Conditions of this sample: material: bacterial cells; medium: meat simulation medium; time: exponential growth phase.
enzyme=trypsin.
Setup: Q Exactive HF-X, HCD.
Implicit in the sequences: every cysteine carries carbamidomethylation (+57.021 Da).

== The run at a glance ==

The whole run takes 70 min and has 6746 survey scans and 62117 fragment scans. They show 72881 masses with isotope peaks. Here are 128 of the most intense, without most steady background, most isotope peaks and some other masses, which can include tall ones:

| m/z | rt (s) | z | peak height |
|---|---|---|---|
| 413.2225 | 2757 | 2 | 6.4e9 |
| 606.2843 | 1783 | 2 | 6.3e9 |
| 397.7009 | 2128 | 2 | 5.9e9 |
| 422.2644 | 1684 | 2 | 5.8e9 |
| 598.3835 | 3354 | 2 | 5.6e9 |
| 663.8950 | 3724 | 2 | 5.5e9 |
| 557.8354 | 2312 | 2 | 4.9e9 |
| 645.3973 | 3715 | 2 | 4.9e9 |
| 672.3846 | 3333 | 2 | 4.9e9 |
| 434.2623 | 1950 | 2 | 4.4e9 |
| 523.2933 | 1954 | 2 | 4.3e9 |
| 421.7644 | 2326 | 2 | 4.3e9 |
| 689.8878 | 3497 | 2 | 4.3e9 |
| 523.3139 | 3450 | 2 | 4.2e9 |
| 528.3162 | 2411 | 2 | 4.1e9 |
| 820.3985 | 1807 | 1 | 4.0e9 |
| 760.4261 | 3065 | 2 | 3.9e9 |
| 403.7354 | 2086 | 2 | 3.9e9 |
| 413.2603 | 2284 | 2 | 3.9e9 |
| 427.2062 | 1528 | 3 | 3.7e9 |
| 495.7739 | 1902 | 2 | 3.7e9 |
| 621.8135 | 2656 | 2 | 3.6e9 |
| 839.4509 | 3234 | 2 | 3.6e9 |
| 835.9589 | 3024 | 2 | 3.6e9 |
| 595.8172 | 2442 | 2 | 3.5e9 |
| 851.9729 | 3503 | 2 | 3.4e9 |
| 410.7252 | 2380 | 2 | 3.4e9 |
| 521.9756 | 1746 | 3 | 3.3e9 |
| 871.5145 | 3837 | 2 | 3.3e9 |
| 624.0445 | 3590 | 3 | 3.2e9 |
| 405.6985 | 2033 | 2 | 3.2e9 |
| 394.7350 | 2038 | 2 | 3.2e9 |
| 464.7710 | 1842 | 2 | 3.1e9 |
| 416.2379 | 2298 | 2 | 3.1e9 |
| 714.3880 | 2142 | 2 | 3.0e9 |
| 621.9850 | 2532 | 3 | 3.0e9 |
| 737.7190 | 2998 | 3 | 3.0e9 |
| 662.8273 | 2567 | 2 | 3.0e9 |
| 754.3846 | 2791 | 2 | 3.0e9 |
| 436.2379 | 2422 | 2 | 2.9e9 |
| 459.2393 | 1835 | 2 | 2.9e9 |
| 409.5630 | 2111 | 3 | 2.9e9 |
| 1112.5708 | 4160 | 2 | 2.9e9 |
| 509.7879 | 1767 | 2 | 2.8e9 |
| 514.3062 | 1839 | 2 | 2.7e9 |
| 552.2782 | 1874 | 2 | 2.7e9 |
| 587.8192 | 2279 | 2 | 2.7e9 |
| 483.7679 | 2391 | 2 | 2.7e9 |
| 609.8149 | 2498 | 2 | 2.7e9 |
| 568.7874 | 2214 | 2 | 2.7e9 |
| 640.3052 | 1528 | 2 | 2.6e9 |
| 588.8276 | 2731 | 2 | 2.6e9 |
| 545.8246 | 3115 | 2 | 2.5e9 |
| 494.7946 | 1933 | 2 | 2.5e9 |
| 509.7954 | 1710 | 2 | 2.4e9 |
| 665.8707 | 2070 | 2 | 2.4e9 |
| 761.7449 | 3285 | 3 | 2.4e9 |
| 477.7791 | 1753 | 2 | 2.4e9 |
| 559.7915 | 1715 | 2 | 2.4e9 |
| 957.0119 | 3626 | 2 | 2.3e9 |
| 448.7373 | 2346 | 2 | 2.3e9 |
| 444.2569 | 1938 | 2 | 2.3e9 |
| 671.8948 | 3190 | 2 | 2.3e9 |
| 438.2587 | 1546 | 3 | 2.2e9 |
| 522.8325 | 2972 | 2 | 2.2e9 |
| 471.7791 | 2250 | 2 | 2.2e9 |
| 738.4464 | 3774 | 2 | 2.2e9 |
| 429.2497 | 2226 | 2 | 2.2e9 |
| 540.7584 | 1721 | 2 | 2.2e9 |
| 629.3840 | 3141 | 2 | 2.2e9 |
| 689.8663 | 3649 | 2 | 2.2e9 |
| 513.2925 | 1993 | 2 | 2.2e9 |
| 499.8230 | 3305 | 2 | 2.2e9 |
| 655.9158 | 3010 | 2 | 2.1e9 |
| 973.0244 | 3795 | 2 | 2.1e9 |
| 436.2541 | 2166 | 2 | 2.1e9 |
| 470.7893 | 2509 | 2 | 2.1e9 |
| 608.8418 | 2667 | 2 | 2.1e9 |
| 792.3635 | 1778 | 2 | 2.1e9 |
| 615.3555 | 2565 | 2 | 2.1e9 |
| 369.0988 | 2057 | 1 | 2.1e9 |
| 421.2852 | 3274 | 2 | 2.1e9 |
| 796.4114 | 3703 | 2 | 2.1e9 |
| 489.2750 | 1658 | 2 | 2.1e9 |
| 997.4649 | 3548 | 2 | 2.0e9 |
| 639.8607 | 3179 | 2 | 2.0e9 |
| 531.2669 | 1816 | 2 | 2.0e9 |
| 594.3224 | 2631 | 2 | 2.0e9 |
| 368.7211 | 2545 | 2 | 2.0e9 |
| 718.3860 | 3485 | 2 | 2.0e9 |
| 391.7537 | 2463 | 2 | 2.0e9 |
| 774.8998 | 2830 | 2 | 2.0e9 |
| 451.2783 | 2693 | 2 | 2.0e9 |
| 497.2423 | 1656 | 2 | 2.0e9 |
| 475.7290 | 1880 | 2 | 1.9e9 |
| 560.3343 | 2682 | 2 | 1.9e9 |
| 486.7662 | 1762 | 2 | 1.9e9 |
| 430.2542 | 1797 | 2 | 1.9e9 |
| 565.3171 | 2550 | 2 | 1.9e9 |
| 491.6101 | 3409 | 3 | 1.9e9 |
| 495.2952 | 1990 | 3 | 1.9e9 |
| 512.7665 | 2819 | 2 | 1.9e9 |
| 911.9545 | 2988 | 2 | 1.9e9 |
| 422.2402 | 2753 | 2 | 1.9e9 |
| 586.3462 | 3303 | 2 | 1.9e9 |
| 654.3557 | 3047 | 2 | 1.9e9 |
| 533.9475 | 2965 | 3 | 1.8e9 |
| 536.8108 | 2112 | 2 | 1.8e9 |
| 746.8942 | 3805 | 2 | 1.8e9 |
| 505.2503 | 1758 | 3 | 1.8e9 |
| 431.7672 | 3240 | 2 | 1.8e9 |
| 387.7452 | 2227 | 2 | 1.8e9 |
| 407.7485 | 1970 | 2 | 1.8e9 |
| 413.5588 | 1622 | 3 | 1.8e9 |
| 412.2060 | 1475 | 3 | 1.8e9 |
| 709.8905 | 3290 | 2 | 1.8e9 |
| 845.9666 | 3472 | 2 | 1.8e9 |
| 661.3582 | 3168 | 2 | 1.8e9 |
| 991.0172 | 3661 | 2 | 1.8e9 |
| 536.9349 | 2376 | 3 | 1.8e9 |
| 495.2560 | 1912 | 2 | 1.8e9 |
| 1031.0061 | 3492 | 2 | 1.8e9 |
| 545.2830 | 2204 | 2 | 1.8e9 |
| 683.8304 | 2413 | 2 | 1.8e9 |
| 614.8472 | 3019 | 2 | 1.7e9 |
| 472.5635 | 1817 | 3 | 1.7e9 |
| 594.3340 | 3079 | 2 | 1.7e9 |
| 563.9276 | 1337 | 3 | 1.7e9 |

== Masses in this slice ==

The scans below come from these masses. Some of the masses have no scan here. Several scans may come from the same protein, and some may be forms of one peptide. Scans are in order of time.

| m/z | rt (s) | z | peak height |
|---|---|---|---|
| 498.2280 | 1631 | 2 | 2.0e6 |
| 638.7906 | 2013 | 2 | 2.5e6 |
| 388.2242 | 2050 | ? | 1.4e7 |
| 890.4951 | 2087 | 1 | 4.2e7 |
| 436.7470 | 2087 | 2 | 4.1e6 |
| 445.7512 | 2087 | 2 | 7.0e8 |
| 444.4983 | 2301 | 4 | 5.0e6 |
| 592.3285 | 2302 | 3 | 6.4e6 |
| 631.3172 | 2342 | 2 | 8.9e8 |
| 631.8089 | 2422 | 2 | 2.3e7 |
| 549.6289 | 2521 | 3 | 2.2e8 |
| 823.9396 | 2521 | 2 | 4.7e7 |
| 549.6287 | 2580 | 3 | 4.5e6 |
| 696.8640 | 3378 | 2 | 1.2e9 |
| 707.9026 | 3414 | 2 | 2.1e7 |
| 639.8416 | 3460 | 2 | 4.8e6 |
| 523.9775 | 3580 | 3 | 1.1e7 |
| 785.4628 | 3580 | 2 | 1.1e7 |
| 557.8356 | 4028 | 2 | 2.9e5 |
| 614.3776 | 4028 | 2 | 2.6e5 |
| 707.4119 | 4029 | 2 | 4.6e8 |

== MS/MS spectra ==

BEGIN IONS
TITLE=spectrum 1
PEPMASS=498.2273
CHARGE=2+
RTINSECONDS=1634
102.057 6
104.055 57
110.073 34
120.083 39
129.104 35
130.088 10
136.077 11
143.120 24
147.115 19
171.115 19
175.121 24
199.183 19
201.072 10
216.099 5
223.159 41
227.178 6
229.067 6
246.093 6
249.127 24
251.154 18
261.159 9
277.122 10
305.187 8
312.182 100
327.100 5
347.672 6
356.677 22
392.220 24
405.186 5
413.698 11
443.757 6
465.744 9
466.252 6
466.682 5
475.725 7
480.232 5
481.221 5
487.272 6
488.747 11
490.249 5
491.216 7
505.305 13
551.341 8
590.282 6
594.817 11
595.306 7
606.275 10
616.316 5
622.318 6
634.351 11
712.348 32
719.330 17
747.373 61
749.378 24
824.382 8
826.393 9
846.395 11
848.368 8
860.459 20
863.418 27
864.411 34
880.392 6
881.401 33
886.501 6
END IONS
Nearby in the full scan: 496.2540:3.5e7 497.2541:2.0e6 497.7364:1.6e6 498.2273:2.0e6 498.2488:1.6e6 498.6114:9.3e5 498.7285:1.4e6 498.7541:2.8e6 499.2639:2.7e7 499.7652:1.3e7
Assigned peaks: 120.083 [Imm-F], 129.104 [y1-H2O], 249.127 [a2], 147.115 [y1], 719.330 [y6], 130.088 [y1-NH3], 277.122 [b2], 261.159 [y2], 848.368 [y7], 491.216 [y4], 590.282 [y5], 102.057 [Imm-E]
Best hit: FEEVDDNK - 90%

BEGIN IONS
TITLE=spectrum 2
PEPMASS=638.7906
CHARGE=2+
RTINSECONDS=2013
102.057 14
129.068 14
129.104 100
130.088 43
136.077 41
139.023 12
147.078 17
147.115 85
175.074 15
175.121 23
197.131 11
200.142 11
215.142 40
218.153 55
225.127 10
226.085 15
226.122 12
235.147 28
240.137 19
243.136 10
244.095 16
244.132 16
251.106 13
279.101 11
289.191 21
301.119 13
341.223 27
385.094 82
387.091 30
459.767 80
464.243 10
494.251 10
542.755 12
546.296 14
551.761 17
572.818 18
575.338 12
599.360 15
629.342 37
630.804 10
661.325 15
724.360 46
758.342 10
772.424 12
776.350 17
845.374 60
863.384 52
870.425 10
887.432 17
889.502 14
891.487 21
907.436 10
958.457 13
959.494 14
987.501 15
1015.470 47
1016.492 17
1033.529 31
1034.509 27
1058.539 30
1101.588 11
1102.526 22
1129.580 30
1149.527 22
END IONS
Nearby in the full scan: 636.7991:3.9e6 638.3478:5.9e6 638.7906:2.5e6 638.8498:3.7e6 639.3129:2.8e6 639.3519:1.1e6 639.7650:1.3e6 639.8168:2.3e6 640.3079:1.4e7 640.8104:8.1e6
Assigned peaks: 845.374 [y7], 1015.470 [y9], 175.121 [y1], 1102.526 [y10], 551.761 [y10²⁺], 776.350 [y6], 147.078 [a2], 244.095 [b3-H2O], 175.074 [b2], 661.325 [y5], 546.296 [y4], 102.057 [Imm-E], 301.119 [b4-H2O], 958.457 [y8], 542.755 [y10-H2O²⁺], 758.342 [y6-H2O]
Best hit: SSSGLS[Dehydrated]DDEIER - 65% / SSSGLSD[Dehydrated]DEIER - 20%
These differ only in where the modification sits.

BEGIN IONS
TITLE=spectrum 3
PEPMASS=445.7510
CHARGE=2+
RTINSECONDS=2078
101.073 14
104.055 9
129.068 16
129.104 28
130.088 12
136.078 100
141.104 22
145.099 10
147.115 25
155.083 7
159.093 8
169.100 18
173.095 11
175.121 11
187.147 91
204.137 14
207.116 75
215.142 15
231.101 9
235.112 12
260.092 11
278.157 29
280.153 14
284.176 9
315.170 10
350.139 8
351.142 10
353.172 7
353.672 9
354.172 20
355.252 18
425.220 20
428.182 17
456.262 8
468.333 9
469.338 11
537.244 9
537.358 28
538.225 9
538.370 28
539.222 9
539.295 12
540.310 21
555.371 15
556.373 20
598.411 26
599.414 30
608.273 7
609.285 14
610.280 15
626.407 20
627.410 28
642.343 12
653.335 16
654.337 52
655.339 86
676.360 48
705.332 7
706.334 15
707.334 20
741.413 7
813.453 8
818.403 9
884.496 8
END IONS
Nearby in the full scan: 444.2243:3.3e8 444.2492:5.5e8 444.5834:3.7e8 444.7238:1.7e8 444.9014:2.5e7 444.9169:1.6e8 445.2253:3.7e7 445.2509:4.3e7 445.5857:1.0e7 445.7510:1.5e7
Assigned peaks: 187.147 [a2], 676.360 [y6], 147.115 [y1], 540.310 [b5-H2O], 215.142 [b2], 204.137 [y2], 130.088 [y1-NH3], 315.170 [y3-H2O]
Best hit: TLTELEGK - 90%

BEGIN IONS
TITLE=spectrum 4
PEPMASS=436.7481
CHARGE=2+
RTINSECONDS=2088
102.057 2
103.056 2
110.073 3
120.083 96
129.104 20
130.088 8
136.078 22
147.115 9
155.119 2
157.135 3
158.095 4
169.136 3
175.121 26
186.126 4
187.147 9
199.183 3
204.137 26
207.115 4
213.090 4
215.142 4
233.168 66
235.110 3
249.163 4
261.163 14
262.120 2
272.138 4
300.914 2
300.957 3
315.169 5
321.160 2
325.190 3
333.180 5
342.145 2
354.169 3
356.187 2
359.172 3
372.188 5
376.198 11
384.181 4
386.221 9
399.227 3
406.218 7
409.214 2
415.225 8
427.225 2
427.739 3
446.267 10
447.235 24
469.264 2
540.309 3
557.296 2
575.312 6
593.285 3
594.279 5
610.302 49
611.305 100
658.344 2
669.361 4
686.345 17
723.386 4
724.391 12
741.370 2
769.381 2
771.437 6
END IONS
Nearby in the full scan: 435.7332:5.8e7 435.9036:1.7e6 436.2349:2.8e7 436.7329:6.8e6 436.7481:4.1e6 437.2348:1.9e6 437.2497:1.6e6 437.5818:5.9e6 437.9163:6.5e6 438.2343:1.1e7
Relative to scan 3, this peptide measures about 18.01 Da lighter. Recurring here: scan 3's b2, y1 and y2. Moved by the same mass: that scan's y6 to 658.344.
Assigned peaks: 204.137 [y2], 129.104 [y1-H2O], 446.267 [y4], 187.147 [a2], 386.221 [y7²⁺], 147.115 [y1], 130.088 [y1-NH3], 771.437 [y7], 575.312 [y5], 333.180 [y3], 315.169 [y3-H2O], 215.142 [b2], 186.126 [y2-H2O], 669.361 [b6], 427.739 [parent-H2O²⁺], 399.227 [a4], 540.309 [b5], 658.344 [y6], 557.296 [y5-H2O], 409.214 [b4-H2O], 427.225 [b4], 102.057 [Imm-E]
Best hit: TLT[Dehydrated]ELEGK - 85%

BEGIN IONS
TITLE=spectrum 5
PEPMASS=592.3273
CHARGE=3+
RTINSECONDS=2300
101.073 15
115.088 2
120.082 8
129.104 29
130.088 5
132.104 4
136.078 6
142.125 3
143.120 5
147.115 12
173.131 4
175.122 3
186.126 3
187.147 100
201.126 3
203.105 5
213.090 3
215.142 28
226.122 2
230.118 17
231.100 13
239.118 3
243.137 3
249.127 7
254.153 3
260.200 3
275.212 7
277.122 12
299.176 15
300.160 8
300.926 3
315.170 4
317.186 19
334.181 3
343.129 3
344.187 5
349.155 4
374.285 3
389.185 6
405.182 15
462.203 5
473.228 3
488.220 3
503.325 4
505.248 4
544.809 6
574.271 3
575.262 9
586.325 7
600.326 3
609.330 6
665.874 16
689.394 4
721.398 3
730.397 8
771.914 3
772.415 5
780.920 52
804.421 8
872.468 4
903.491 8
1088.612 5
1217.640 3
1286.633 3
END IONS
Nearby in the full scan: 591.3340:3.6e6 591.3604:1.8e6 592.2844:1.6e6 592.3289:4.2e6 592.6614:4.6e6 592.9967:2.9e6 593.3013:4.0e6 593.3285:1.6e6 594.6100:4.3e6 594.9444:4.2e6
Compared with scan 3, this peptide measures about 884.47 Da heavier. Recurring here: scan 3's b2 and y1. Shifted by that mass: that scan's y2 to 1088.612 (y10 here).
Assigned peaks: 187.147 [a2], 780.920 [y14²⁺], 129.104 [y1-H2O], 215.142 [b2], 665.874 [y12²⁺], 231.100 [internal-TE], 147.115 [y1], 903.491 [y8], 804.421 [y7], 300.160 [internal-LEG], 730.397 [y13²⁺], 275.212 [y2], 586.325 [parent-H2O³⁺], 544.809 [y10²⁺], 609.330 [y11²⁺], 1088.612 [y10], 203.105 [internal-TE-CO], 130.088 [y1-NH3], 772.415 [y14-H2O²⁺ M+1], 344.187 [internal-LTE], 315.170 [internal-EGK], 689.394 [y6], 503.325 [y4], 771.914 [y14-H2O²⁺], 213.090 [internal-TE-H2O], 243.137 [internal-EL], 374.285 [y3], 600.326 [y11-H2O²⁺], 186.126 [internal-GK], 721.398 [y13-H2O²⁺], 473.228 [internal-TELE]
Best hit: TLTELEGKVDADEVKK - 99%

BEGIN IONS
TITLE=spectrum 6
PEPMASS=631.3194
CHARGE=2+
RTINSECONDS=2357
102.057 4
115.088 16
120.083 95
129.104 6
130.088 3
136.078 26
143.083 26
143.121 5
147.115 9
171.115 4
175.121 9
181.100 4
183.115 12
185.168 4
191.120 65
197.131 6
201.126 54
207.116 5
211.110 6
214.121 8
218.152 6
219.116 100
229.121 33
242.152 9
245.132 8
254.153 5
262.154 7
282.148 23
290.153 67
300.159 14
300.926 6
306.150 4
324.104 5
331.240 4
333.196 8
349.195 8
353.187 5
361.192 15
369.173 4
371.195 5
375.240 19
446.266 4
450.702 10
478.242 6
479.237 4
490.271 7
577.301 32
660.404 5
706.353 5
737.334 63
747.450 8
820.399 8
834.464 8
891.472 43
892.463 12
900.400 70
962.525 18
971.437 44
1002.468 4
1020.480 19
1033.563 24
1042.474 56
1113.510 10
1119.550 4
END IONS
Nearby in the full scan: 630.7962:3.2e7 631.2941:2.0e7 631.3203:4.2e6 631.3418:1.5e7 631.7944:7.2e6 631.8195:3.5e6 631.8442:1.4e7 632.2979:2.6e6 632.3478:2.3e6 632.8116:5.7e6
Assigned peaks: 143.083 [b2], 1020.480 [y9], 115.088 [a2], 147.115 [y1], 242.152 [b3], 820.399 [y7], 349.195 [y3], 478.242 [y4], 129.104 [y1-H2O], 353.187 [b4-H2O], 371.195 [b4], 706.353 [y6], 1002.468 [y9-H2O], 1119.550 [y10], 102.057 [Imm-E], 130.088 [y1-NH3]
Best hit: AAVEANDIEAMK - 45% / AAVEANDLEAMK - 45%
The sequence fits with Ile and with Leu.
Probably co-isolated: FAAAYCSDLSR, charge 2, m/z 630.80; its peaks: 175.121 [y1], 219.116 [b2], 262.154 [y2], 290.153 [b3], 361.192 [b4], 375.240 [y3], 490.271 [y4], 577.301 [y5], 737.334 [y6], 900.400 [y7], 971.437 [y8], 1042.474 [y9], 1113.510 [y10]

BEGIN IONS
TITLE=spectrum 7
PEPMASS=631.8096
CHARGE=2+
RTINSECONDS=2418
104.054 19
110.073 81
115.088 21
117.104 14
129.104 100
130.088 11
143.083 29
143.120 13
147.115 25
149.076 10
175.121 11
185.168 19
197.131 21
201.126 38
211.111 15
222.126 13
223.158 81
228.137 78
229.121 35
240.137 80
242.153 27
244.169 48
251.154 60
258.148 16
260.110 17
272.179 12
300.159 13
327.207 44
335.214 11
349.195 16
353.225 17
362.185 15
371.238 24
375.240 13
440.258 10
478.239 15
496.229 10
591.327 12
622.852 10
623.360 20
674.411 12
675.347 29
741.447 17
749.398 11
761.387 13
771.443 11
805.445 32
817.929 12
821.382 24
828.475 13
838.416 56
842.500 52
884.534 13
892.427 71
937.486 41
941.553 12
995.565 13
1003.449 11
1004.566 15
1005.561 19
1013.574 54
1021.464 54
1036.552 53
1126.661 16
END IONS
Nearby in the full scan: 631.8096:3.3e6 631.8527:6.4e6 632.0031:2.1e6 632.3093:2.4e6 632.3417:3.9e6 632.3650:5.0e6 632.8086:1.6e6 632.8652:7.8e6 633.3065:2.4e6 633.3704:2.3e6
Assigned peaks: 129.104 [y1-H2O], 892.427 [y8], 1021.464 [y9], 143.083 [b2], 242.153 [b3], 147.115 [y1], 821.382 [y7], 115.088 [a2], 104.054 [Imm-M], 349.195 [y3], 478.239 [y4], 591.327 [y5], 1003.449 [y9-H2O], 130.088 [y1-NH3]
Best hit: AAVEAN[Deamidated]DIEAMK - 45% / AAVEAN[Deamidated]DLEAMK - 45%
The sequence fits with Ile and with Leu.

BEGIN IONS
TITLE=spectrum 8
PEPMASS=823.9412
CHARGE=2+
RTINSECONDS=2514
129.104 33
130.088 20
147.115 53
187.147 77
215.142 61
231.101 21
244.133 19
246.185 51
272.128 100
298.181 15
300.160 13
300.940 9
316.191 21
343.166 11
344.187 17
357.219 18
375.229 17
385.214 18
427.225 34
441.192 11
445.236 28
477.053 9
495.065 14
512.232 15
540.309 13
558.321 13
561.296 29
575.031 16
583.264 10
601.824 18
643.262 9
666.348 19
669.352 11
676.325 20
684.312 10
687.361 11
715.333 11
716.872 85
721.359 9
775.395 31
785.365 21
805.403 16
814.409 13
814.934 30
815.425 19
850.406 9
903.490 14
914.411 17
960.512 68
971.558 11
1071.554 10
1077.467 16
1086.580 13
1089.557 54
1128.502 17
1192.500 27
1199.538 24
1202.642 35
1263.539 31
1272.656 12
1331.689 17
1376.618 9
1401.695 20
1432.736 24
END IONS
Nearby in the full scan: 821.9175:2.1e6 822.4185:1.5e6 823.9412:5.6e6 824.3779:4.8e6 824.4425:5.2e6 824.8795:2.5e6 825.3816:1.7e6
Compared with scan 5, the neutral mass is about 128.09 Da lighter. Shared peaks include that scan's b2 and y1. Moved by the same mass: scan 5's y3 to 246.185 (y2 here), y4 to 375.229 (y3 here), y6 to 561.296 (y5 here), y7 to 676.325 (y6 here), y8 to 775.395 (y7 here).
Assigned peaks: 716.872 [y13²⁺], 187.147 [a2], 960.512 [y9], 215.142 [b2], 1089.557 [y10], 147.115 [y1], 246.185 [y2], 1202.642 [y11], 427.225 [b4-H2O], 129.104 [y1-H2O], 775.395 [y7], 814.934 [parent-H2O²⁺], 561.296 [y5], 445.236 [b4], 1432.736 [y13], 231.101 [internal-TE], 316.191 [b3], 1401.695 [b13], 130.088 [y1-NH3], 676.325 [y6], 815.425 [parent-NH3²⁺], 666.348 [y12²⁺], 601.824 [y11²⁺], 357.219 [y3-H2O], 344.187 [internal-LTE], 1331.689 [y12], 375.229 [y3], 298.181 [b3-H2O], 903.490 [y8], 558.321 [b5], 540.309 [b5-H2O], 1086.580 [b10], 300.160 [internal-LEG], 1272.656 [b12], 669.352 [b6-H2O], 971.558 [b9], 687.361 [b6], 1071.554 [y10-H2O]
Best hit: TLTELEGKVDADEVK - 99%
Probably co-isolated: DGVIADYETTAAM[Oxidation]M[Oxidation]K, charge 2, m/z 824.38; its peaks: 272.128 [b3], 385.214 [b4], 441.192 [y3], 512.232 [y4], 583.264 [y5], 684.312 [y6], 785.365 [y7], 914.411 [y8], 1077.467 [y9], 1192.500 [y10], 1263.539 [y11], 1376.618 [y12]

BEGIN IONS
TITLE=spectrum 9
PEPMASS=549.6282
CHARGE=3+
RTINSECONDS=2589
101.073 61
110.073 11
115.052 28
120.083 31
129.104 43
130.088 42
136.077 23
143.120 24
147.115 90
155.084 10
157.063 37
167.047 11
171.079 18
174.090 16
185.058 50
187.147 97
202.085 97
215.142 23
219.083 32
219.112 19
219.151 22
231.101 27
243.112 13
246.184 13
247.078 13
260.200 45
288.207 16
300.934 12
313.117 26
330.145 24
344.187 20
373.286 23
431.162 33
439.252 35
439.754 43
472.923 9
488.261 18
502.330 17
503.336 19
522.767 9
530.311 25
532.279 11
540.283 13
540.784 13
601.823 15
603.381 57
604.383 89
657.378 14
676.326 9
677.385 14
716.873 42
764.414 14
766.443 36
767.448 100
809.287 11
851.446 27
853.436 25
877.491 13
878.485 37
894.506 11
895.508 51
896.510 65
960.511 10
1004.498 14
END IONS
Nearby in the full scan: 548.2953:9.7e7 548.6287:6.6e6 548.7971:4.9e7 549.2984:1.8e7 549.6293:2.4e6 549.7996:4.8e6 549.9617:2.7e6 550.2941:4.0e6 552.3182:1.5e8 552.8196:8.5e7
The same neutral mass as scan 8, at another charge. The peaks in common include scan 8's b2, y1, y2, y6, y9, y11²⁺ and y13²⁺.
Assigned peaks: 187.147 [a2], 147.115 [y1], 129.104 [y1-H2O], 130.088 [y1-NH3], 716.873 [y13²⁺], 215.142 [b2], 601.823 [y11²⁺], 764.414 [y14-H2O²⁺], 246.184 [y2], 960.511 [y9], 676.326 [y6]
Best hit: TLTELEGKVDADEVK - 90%
Probably co-isolated: SNQYTELLK, charge 2, m/z 548.30; its peaks: 202.085 [b2], 260.200 [y2], 330.145 [b3], 373.286 [y3], 502.330 [y4], 603.381 [y5], 766.443 [y6], 894.506 [y7]

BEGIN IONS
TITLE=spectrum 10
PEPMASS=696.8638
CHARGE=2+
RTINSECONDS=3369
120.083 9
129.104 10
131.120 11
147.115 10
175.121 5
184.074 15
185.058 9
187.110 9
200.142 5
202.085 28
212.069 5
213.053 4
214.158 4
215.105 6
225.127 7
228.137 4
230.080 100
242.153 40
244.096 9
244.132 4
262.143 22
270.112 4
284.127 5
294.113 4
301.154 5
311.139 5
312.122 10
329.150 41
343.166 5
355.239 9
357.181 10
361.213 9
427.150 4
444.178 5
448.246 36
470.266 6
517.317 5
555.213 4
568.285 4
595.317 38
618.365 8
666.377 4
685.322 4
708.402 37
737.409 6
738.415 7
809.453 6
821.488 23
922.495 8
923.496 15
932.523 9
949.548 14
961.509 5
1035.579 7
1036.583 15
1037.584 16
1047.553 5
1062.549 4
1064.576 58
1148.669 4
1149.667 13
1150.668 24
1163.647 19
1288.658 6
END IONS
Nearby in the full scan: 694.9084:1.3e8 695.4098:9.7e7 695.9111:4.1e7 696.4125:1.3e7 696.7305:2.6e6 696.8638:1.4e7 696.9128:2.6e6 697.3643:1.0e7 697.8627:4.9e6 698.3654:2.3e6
Assigned peaks: 230.080 [b2], 1064.576 [y9], 329.150 [b3], 242.153 [internal-QL], 595.317 [y5], 708.402 [y6], 448.246 [y4], 202.085 [a2], 821.488 [y7], 262.143 [y2], 1163.647 [y10], 949.548 [y8], 147.115 [y1], 357.181 [internal-DQL], 129.104 [y1-H2O], 312.122 [b3-NH3], 361.213 [y3], 120.083 [Imm-F], 355.239 [internal-QLL], 244.096 [internal-DQ], 187.110 [internal-SV], 932.523 [y8-NH3], 215.105 [internal-DV], 470.266 [internal-DQLL], 444.178 [b4], 343.166 [internal-VDQ], 212.069 [b2-H2O], 1047.553 [y9-NH3], 311.139 [b3-H2O], 301.154 [a3], 213.053 [b2-NH3], 685.322 [b6], 214.158 [internal-QL-CO], 427.150 [b4-NH3], 555.213 [b5-NH3], 244.132 [y2-H2O]
Best hit: NDVDQLLFSVDK - 99%

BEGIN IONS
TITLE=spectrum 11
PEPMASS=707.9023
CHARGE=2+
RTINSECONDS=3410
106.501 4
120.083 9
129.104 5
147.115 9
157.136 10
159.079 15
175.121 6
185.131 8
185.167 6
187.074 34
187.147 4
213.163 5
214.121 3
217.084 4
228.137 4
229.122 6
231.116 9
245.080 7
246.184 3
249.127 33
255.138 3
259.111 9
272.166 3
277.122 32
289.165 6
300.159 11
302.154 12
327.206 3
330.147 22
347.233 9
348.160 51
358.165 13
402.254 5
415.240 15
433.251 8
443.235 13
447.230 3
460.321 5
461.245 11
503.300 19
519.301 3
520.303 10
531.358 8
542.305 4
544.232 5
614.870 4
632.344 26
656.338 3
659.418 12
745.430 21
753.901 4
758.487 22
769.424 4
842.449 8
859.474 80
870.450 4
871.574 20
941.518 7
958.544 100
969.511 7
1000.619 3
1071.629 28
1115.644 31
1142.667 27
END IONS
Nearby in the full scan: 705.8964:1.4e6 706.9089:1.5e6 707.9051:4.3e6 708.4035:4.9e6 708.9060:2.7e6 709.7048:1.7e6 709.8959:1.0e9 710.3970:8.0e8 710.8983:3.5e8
Assigned peaks: 187.074 [b2], 1115.644 [y10], 758.487 [y7], 871.574 [y8], 159.079 [a2], 358.165 [internal-LN[Deamidated]E], 659.418 [y6], 300.159 [b3], 347.233 [y3], 147.115 [y1], 531.358 [y5], 544.232 [b5], 460.321 [y4], 129.104 [y1-H2O], 614.870 [y11²⁺], 1000.619 [y9], 272.166 [a3], 246.184 [y2]
Best hit: DALN[Deamidated]EIVQALTVK - 99%

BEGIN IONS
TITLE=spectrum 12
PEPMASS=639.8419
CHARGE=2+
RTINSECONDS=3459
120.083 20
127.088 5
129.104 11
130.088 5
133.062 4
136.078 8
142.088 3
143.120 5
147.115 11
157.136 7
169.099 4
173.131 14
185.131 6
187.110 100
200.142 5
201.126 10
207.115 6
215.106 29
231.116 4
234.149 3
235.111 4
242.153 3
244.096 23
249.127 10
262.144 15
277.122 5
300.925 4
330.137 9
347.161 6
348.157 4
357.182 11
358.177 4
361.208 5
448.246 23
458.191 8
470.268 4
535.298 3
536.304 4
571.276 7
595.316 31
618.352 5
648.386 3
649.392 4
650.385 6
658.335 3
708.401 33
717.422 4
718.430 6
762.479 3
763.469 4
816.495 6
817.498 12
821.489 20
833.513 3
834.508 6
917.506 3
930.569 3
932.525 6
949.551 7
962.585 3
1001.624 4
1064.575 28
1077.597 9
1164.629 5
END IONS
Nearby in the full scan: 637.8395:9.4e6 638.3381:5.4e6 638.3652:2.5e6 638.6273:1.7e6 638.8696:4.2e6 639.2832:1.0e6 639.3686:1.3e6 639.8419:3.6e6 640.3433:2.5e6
Relative to scan 10, the neutral mass is about 114.04 Da lighter. Shared peaks include scan 10's y2, y3, y4, y5, y6, y7, y8 and y9. Moved by the same mass: scan 10's b3 to 215.106 (b2 here), b4 to 330.137 (b3 here), b6 to 571.276 (b5 here).
Assigned peaks: 187.110 [a2], 708.401 [y6], 595.316 [y5], 215.106 [b2], 1064.575 [y9], 448.246 [y4], 244.096 [internal-DQ], 821.489 [y7], 120.083 [Imm-F], 262.144 [y2], 147.115 [y1], 357.182 [internal-DQL], 129.104 [y1-H2O], 330.137 [b3], 458.191 [b4], 571.276 [b5], 949.551 [y8], 207.115 [internal-FS-CO], 932.525 [y8-NH3], 130.088 [y1-NH3], 361.208 [y3], 235.111 [internal-FS], 470.268 [internal-DQLL], 242.153 [internal-QL]
Best hit: DVDQLLFSVDK - 99%

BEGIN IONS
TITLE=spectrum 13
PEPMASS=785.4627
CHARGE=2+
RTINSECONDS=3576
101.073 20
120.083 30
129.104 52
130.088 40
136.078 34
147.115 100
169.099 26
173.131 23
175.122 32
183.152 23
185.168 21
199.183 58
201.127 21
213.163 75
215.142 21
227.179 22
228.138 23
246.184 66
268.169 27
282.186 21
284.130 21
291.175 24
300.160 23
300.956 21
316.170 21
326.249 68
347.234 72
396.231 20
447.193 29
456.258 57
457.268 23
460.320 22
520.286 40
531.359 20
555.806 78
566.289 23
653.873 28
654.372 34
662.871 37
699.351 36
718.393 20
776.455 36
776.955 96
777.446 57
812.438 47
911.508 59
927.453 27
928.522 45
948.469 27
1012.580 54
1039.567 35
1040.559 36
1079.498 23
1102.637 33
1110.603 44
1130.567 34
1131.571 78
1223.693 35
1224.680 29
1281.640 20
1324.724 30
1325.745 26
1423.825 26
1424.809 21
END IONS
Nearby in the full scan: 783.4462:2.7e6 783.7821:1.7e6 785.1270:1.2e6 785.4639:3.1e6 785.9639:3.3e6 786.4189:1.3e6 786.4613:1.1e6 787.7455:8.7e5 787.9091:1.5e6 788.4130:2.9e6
Against scan 11, the neutral mass is about 155.12 Da heavier. Shared peaks include that scan's y1, y2, y3, y4 and y5. Moved by the same mass: scan 11's b5 to 699.351 (b6 here).
Assigned peaks: 147.115 [y1], 776.955 [parent-NH3²⁺], 555.806 [b10²⁺], 347.234 [y3], 246.184 [y2], 911.508 [b8], 456.258 [b4], 129.104 [y1-H2O], 812.438 [b7], 1110.603 [b10], 130.088 [y1-NH3], 520.286 [b9²⁺], 662.871 [b12²⁺], 699.351 [b6], 776.455 [parent-H2O²⁺], 1039.567 [b9], 1223.693 [b11], 654.372 [b12-H2O²⁺ M+1], 653.873 [b12-H2O²⁺], 300.160 [internal-DAL], 460.320 [y4], 101.073 [Imm-Q], 531.359 [y5]
Best hit: RDALNEIVQALTVK - 99%

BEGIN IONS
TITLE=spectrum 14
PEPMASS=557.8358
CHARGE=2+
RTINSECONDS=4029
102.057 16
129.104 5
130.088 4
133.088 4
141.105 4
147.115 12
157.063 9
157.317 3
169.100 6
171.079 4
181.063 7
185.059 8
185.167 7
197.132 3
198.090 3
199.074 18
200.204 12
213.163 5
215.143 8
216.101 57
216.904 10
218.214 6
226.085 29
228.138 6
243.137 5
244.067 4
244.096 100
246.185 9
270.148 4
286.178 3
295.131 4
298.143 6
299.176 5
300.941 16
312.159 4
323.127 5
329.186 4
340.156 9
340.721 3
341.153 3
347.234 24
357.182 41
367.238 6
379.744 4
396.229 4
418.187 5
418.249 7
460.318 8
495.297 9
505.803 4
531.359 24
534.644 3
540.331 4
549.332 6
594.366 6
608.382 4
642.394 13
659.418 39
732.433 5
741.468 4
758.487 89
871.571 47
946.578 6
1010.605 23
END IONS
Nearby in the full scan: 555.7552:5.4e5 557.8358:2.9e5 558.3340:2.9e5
Compared with scan 13, the neutral mass is about 455.25 Da lighter. The peaks in common include that scan's y1, y2, y3, y4 and y5. Moved by the same mass: scan 13's b6 to 244.096 (b2 here), b7 to 357.182 (b3 here).
Assigned peaks: 244.096 [b2], 758.487 [y7], 216.101 [a2], 871.571 [y8], 357.182 [b3], 659.418 [y6], 226.085 [b2-H2O], 347.234 [y3], 531.359 [y5], 102.057 [Imm-E], 642.394 [y6-NH3], 147.115 [y1], 246.185 [y2], 340.156 [b3-NH3], 460.318 [y4], 215.143 [internal-LT], 185.167 [internal-IV-CO], 228.138 [internal-VQ], 213.163 [internal-IV], 299.176 [internal-VQA], 243.137 [internal-EI], 129.104 [y1-H2O], 130.088 [y1-NH3], 741.468 [y7-NH3], 379.744 [y7²⁺], 329.186 [a3], 197.132 [internal-LT-H2O], 286.178 [internal-ALT]
Best hit: NEIVQALTVK - 99%

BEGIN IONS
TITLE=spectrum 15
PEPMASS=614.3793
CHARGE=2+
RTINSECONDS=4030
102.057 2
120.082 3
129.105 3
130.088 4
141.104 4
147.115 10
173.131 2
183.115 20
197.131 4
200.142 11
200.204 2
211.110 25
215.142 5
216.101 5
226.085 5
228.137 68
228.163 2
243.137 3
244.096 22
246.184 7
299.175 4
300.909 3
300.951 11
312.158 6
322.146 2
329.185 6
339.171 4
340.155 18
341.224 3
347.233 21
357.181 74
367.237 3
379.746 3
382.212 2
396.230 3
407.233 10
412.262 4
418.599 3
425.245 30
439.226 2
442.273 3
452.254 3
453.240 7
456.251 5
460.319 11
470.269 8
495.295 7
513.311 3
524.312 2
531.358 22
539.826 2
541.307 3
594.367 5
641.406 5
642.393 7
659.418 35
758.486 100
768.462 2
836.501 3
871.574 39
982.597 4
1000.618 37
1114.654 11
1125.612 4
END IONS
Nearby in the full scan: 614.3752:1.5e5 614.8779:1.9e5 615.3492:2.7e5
Relative to scan 14, the neutral mass is about 113.09 Da heavier. The two peak together, so the shorter may have broken off the longer in the ion source. The peaks in common include scan 14's y2, y3, y4, y5, y6, y7, y7²⁺ and y8. Shifted by that mass: that scan's b2 to 357.181 (b3 here), b3 to 470.269 (b4 here).
Assigned peaks: 758.486 [y7], 357.181 [b3], 228.137 [b2], 871.574 [y8], 1000.618 [y9], 659.418 [y6], 211.110 [b2-NH3], 244.096 [internal-NE], 531.358 [y5], 347.233 [y3], 340.155 [b3-NH3], 200.142 [a2], 460.319 [y4], 1114.654 [y10], 147.115 [y1], 470.269 [b4], 642.393 [y6-NH3], 453.240 [b4-NH3], 246.184 [y2], 329.185 [a3], 226.085 [internal-NE-H2O], 215.142 [internal-LT], 456.251 [internal-NEIV], 216.101 [internal-NE-CO], 641.406 [y6-H2O], 982.597 [y9-H2O], 412.262 [internal-IVQA], 339.171 [b3-H2O], 130.088 [y1-NH3], 197.131 [internal-LT-H2O], 299.175 [internal-VQA], 129.105 [y1-H2O], 442.273 [a4], 452.254 [b4-H2O], 341.224 [internal-IVQ], 243.137 [internal-EI], 379.746 [y7²⁺], 102.057 [Imm-E]
Best hit: LNEIVQALTVK - 99%

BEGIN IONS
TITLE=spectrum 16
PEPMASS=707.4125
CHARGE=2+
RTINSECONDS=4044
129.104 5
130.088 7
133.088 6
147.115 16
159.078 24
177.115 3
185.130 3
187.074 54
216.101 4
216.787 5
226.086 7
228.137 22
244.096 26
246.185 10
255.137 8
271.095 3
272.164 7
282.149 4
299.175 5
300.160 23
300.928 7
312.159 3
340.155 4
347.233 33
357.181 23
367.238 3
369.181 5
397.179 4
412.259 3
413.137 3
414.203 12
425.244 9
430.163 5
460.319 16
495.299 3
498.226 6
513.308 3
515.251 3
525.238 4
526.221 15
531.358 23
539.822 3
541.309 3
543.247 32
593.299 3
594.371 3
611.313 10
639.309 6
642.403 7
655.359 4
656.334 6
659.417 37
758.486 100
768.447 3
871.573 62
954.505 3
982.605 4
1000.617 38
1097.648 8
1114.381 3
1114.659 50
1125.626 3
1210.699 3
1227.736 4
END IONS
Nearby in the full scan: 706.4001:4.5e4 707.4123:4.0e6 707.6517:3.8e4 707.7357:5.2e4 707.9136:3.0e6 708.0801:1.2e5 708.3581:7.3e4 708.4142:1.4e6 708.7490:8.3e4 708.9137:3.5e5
Relative to scan 11, this peptide measures about 0.98 Da lighter. Shared peaks include that scan's y2, y3, y4, y5, y6, y7, y8 and y9. Moved by the same mass: scan 11's b5 to 543.247, y10 to 1114.659.
Assigned peaks: 758.486 [y7], 871.573 [y8], 187.074 [b2], 1114.659 [y10], 1000.617 [y9], 659.417 [y6], 347.233 [y3], 543.247 [b5], 244.096 [internal-NE], 159.078 [a2], 357.181 [internal-LNE], 300.160 [b3], 531.358 [y5], 228.137 [internal-LN], 147.115 [y1], 460.319 [y4], 526.221 [b5-NH3], 414.203 [b4], 246.185 [y2], 226.086 [internal-NE-H2O], 130.088 [y1-NH3], 272.164 [a3], 639.309 [b6-NH3], 656.334 [b6], 299.175 [internal-ALN], 129.104 [y1-H2O], 982.605 [y9-H2O], 1227.736 [y11], 216.101 [internal-NE-CO], 397.179 [b4-NH3], 282.149 [b3-H2O], 525.238 [b5-H2O], 515.251 [a5], 954.505 [b9], 412.259 [internal-IVQA], 185.130 [internal-AL]
Best hit: DALNEIVQALTVK - 99%

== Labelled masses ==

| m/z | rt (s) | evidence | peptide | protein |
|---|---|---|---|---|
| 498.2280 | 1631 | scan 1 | FEEVDDNK | dnaK |
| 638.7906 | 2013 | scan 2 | SSSGLS[Dehydrated]DDEIER (site uncertain) | dnaK |
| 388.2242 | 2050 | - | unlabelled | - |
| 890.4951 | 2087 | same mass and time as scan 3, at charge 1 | TLTELEGK | dnaK |
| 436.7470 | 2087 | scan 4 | TLT[Dehydrated]ELEGK | dnaK |
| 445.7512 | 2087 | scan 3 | TLTELEGK | dnaK |
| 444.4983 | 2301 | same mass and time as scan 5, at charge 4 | TLTELEGKVDADEVKK | dnaK |
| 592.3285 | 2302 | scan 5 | TLTELEGKVDADEVKK | dnaK |
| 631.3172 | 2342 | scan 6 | AAVEANDIEAMK (I or L uncertain) | dnaK |
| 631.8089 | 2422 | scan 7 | AAVEAN[Deamidated]DIEAMK (I or L uncertain) | dnaK |
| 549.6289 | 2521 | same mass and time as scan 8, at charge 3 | TLTELEGKVDADEVK | dnaK |
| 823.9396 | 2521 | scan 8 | TLTELEGKVDADEVK | dnaK |
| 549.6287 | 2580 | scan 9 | TLTELEGKVDADEVK | dnaK |
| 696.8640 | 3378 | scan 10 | NDVDQLLFSVDK | dnaK |
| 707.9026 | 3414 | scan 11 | DALN[Deamidated]EIVQALTVK | dnaK |
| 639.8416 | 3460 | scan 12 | DVDQLLFSVDK | dnaK |
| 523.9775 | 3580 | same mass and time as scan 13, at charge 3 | RDALNEIVQALTVK | dnaK |
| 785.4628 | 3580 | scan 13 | RDALNEIVQALTVK | dnaK |
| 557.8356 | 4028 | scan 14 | NEIVQALTVK | dnaK |
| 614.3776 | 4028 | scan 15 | LNEIVQALTVK | dnaK |
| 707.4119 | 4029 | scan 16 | DALNEIVQALTVK | dnaK |

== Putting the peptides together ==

- Scans 1, 2, 3, 4, 5, 6, 7, 8, 9, 10, 11, 12, 13, 14, 15 and 16: 12 peptides of Chaperone protein DnaK (dnaK, A0A7Z8G4H6). These scans cover residues 474-485, 508-535, 545-556, 559-572 and 601-608 of its 608 residues.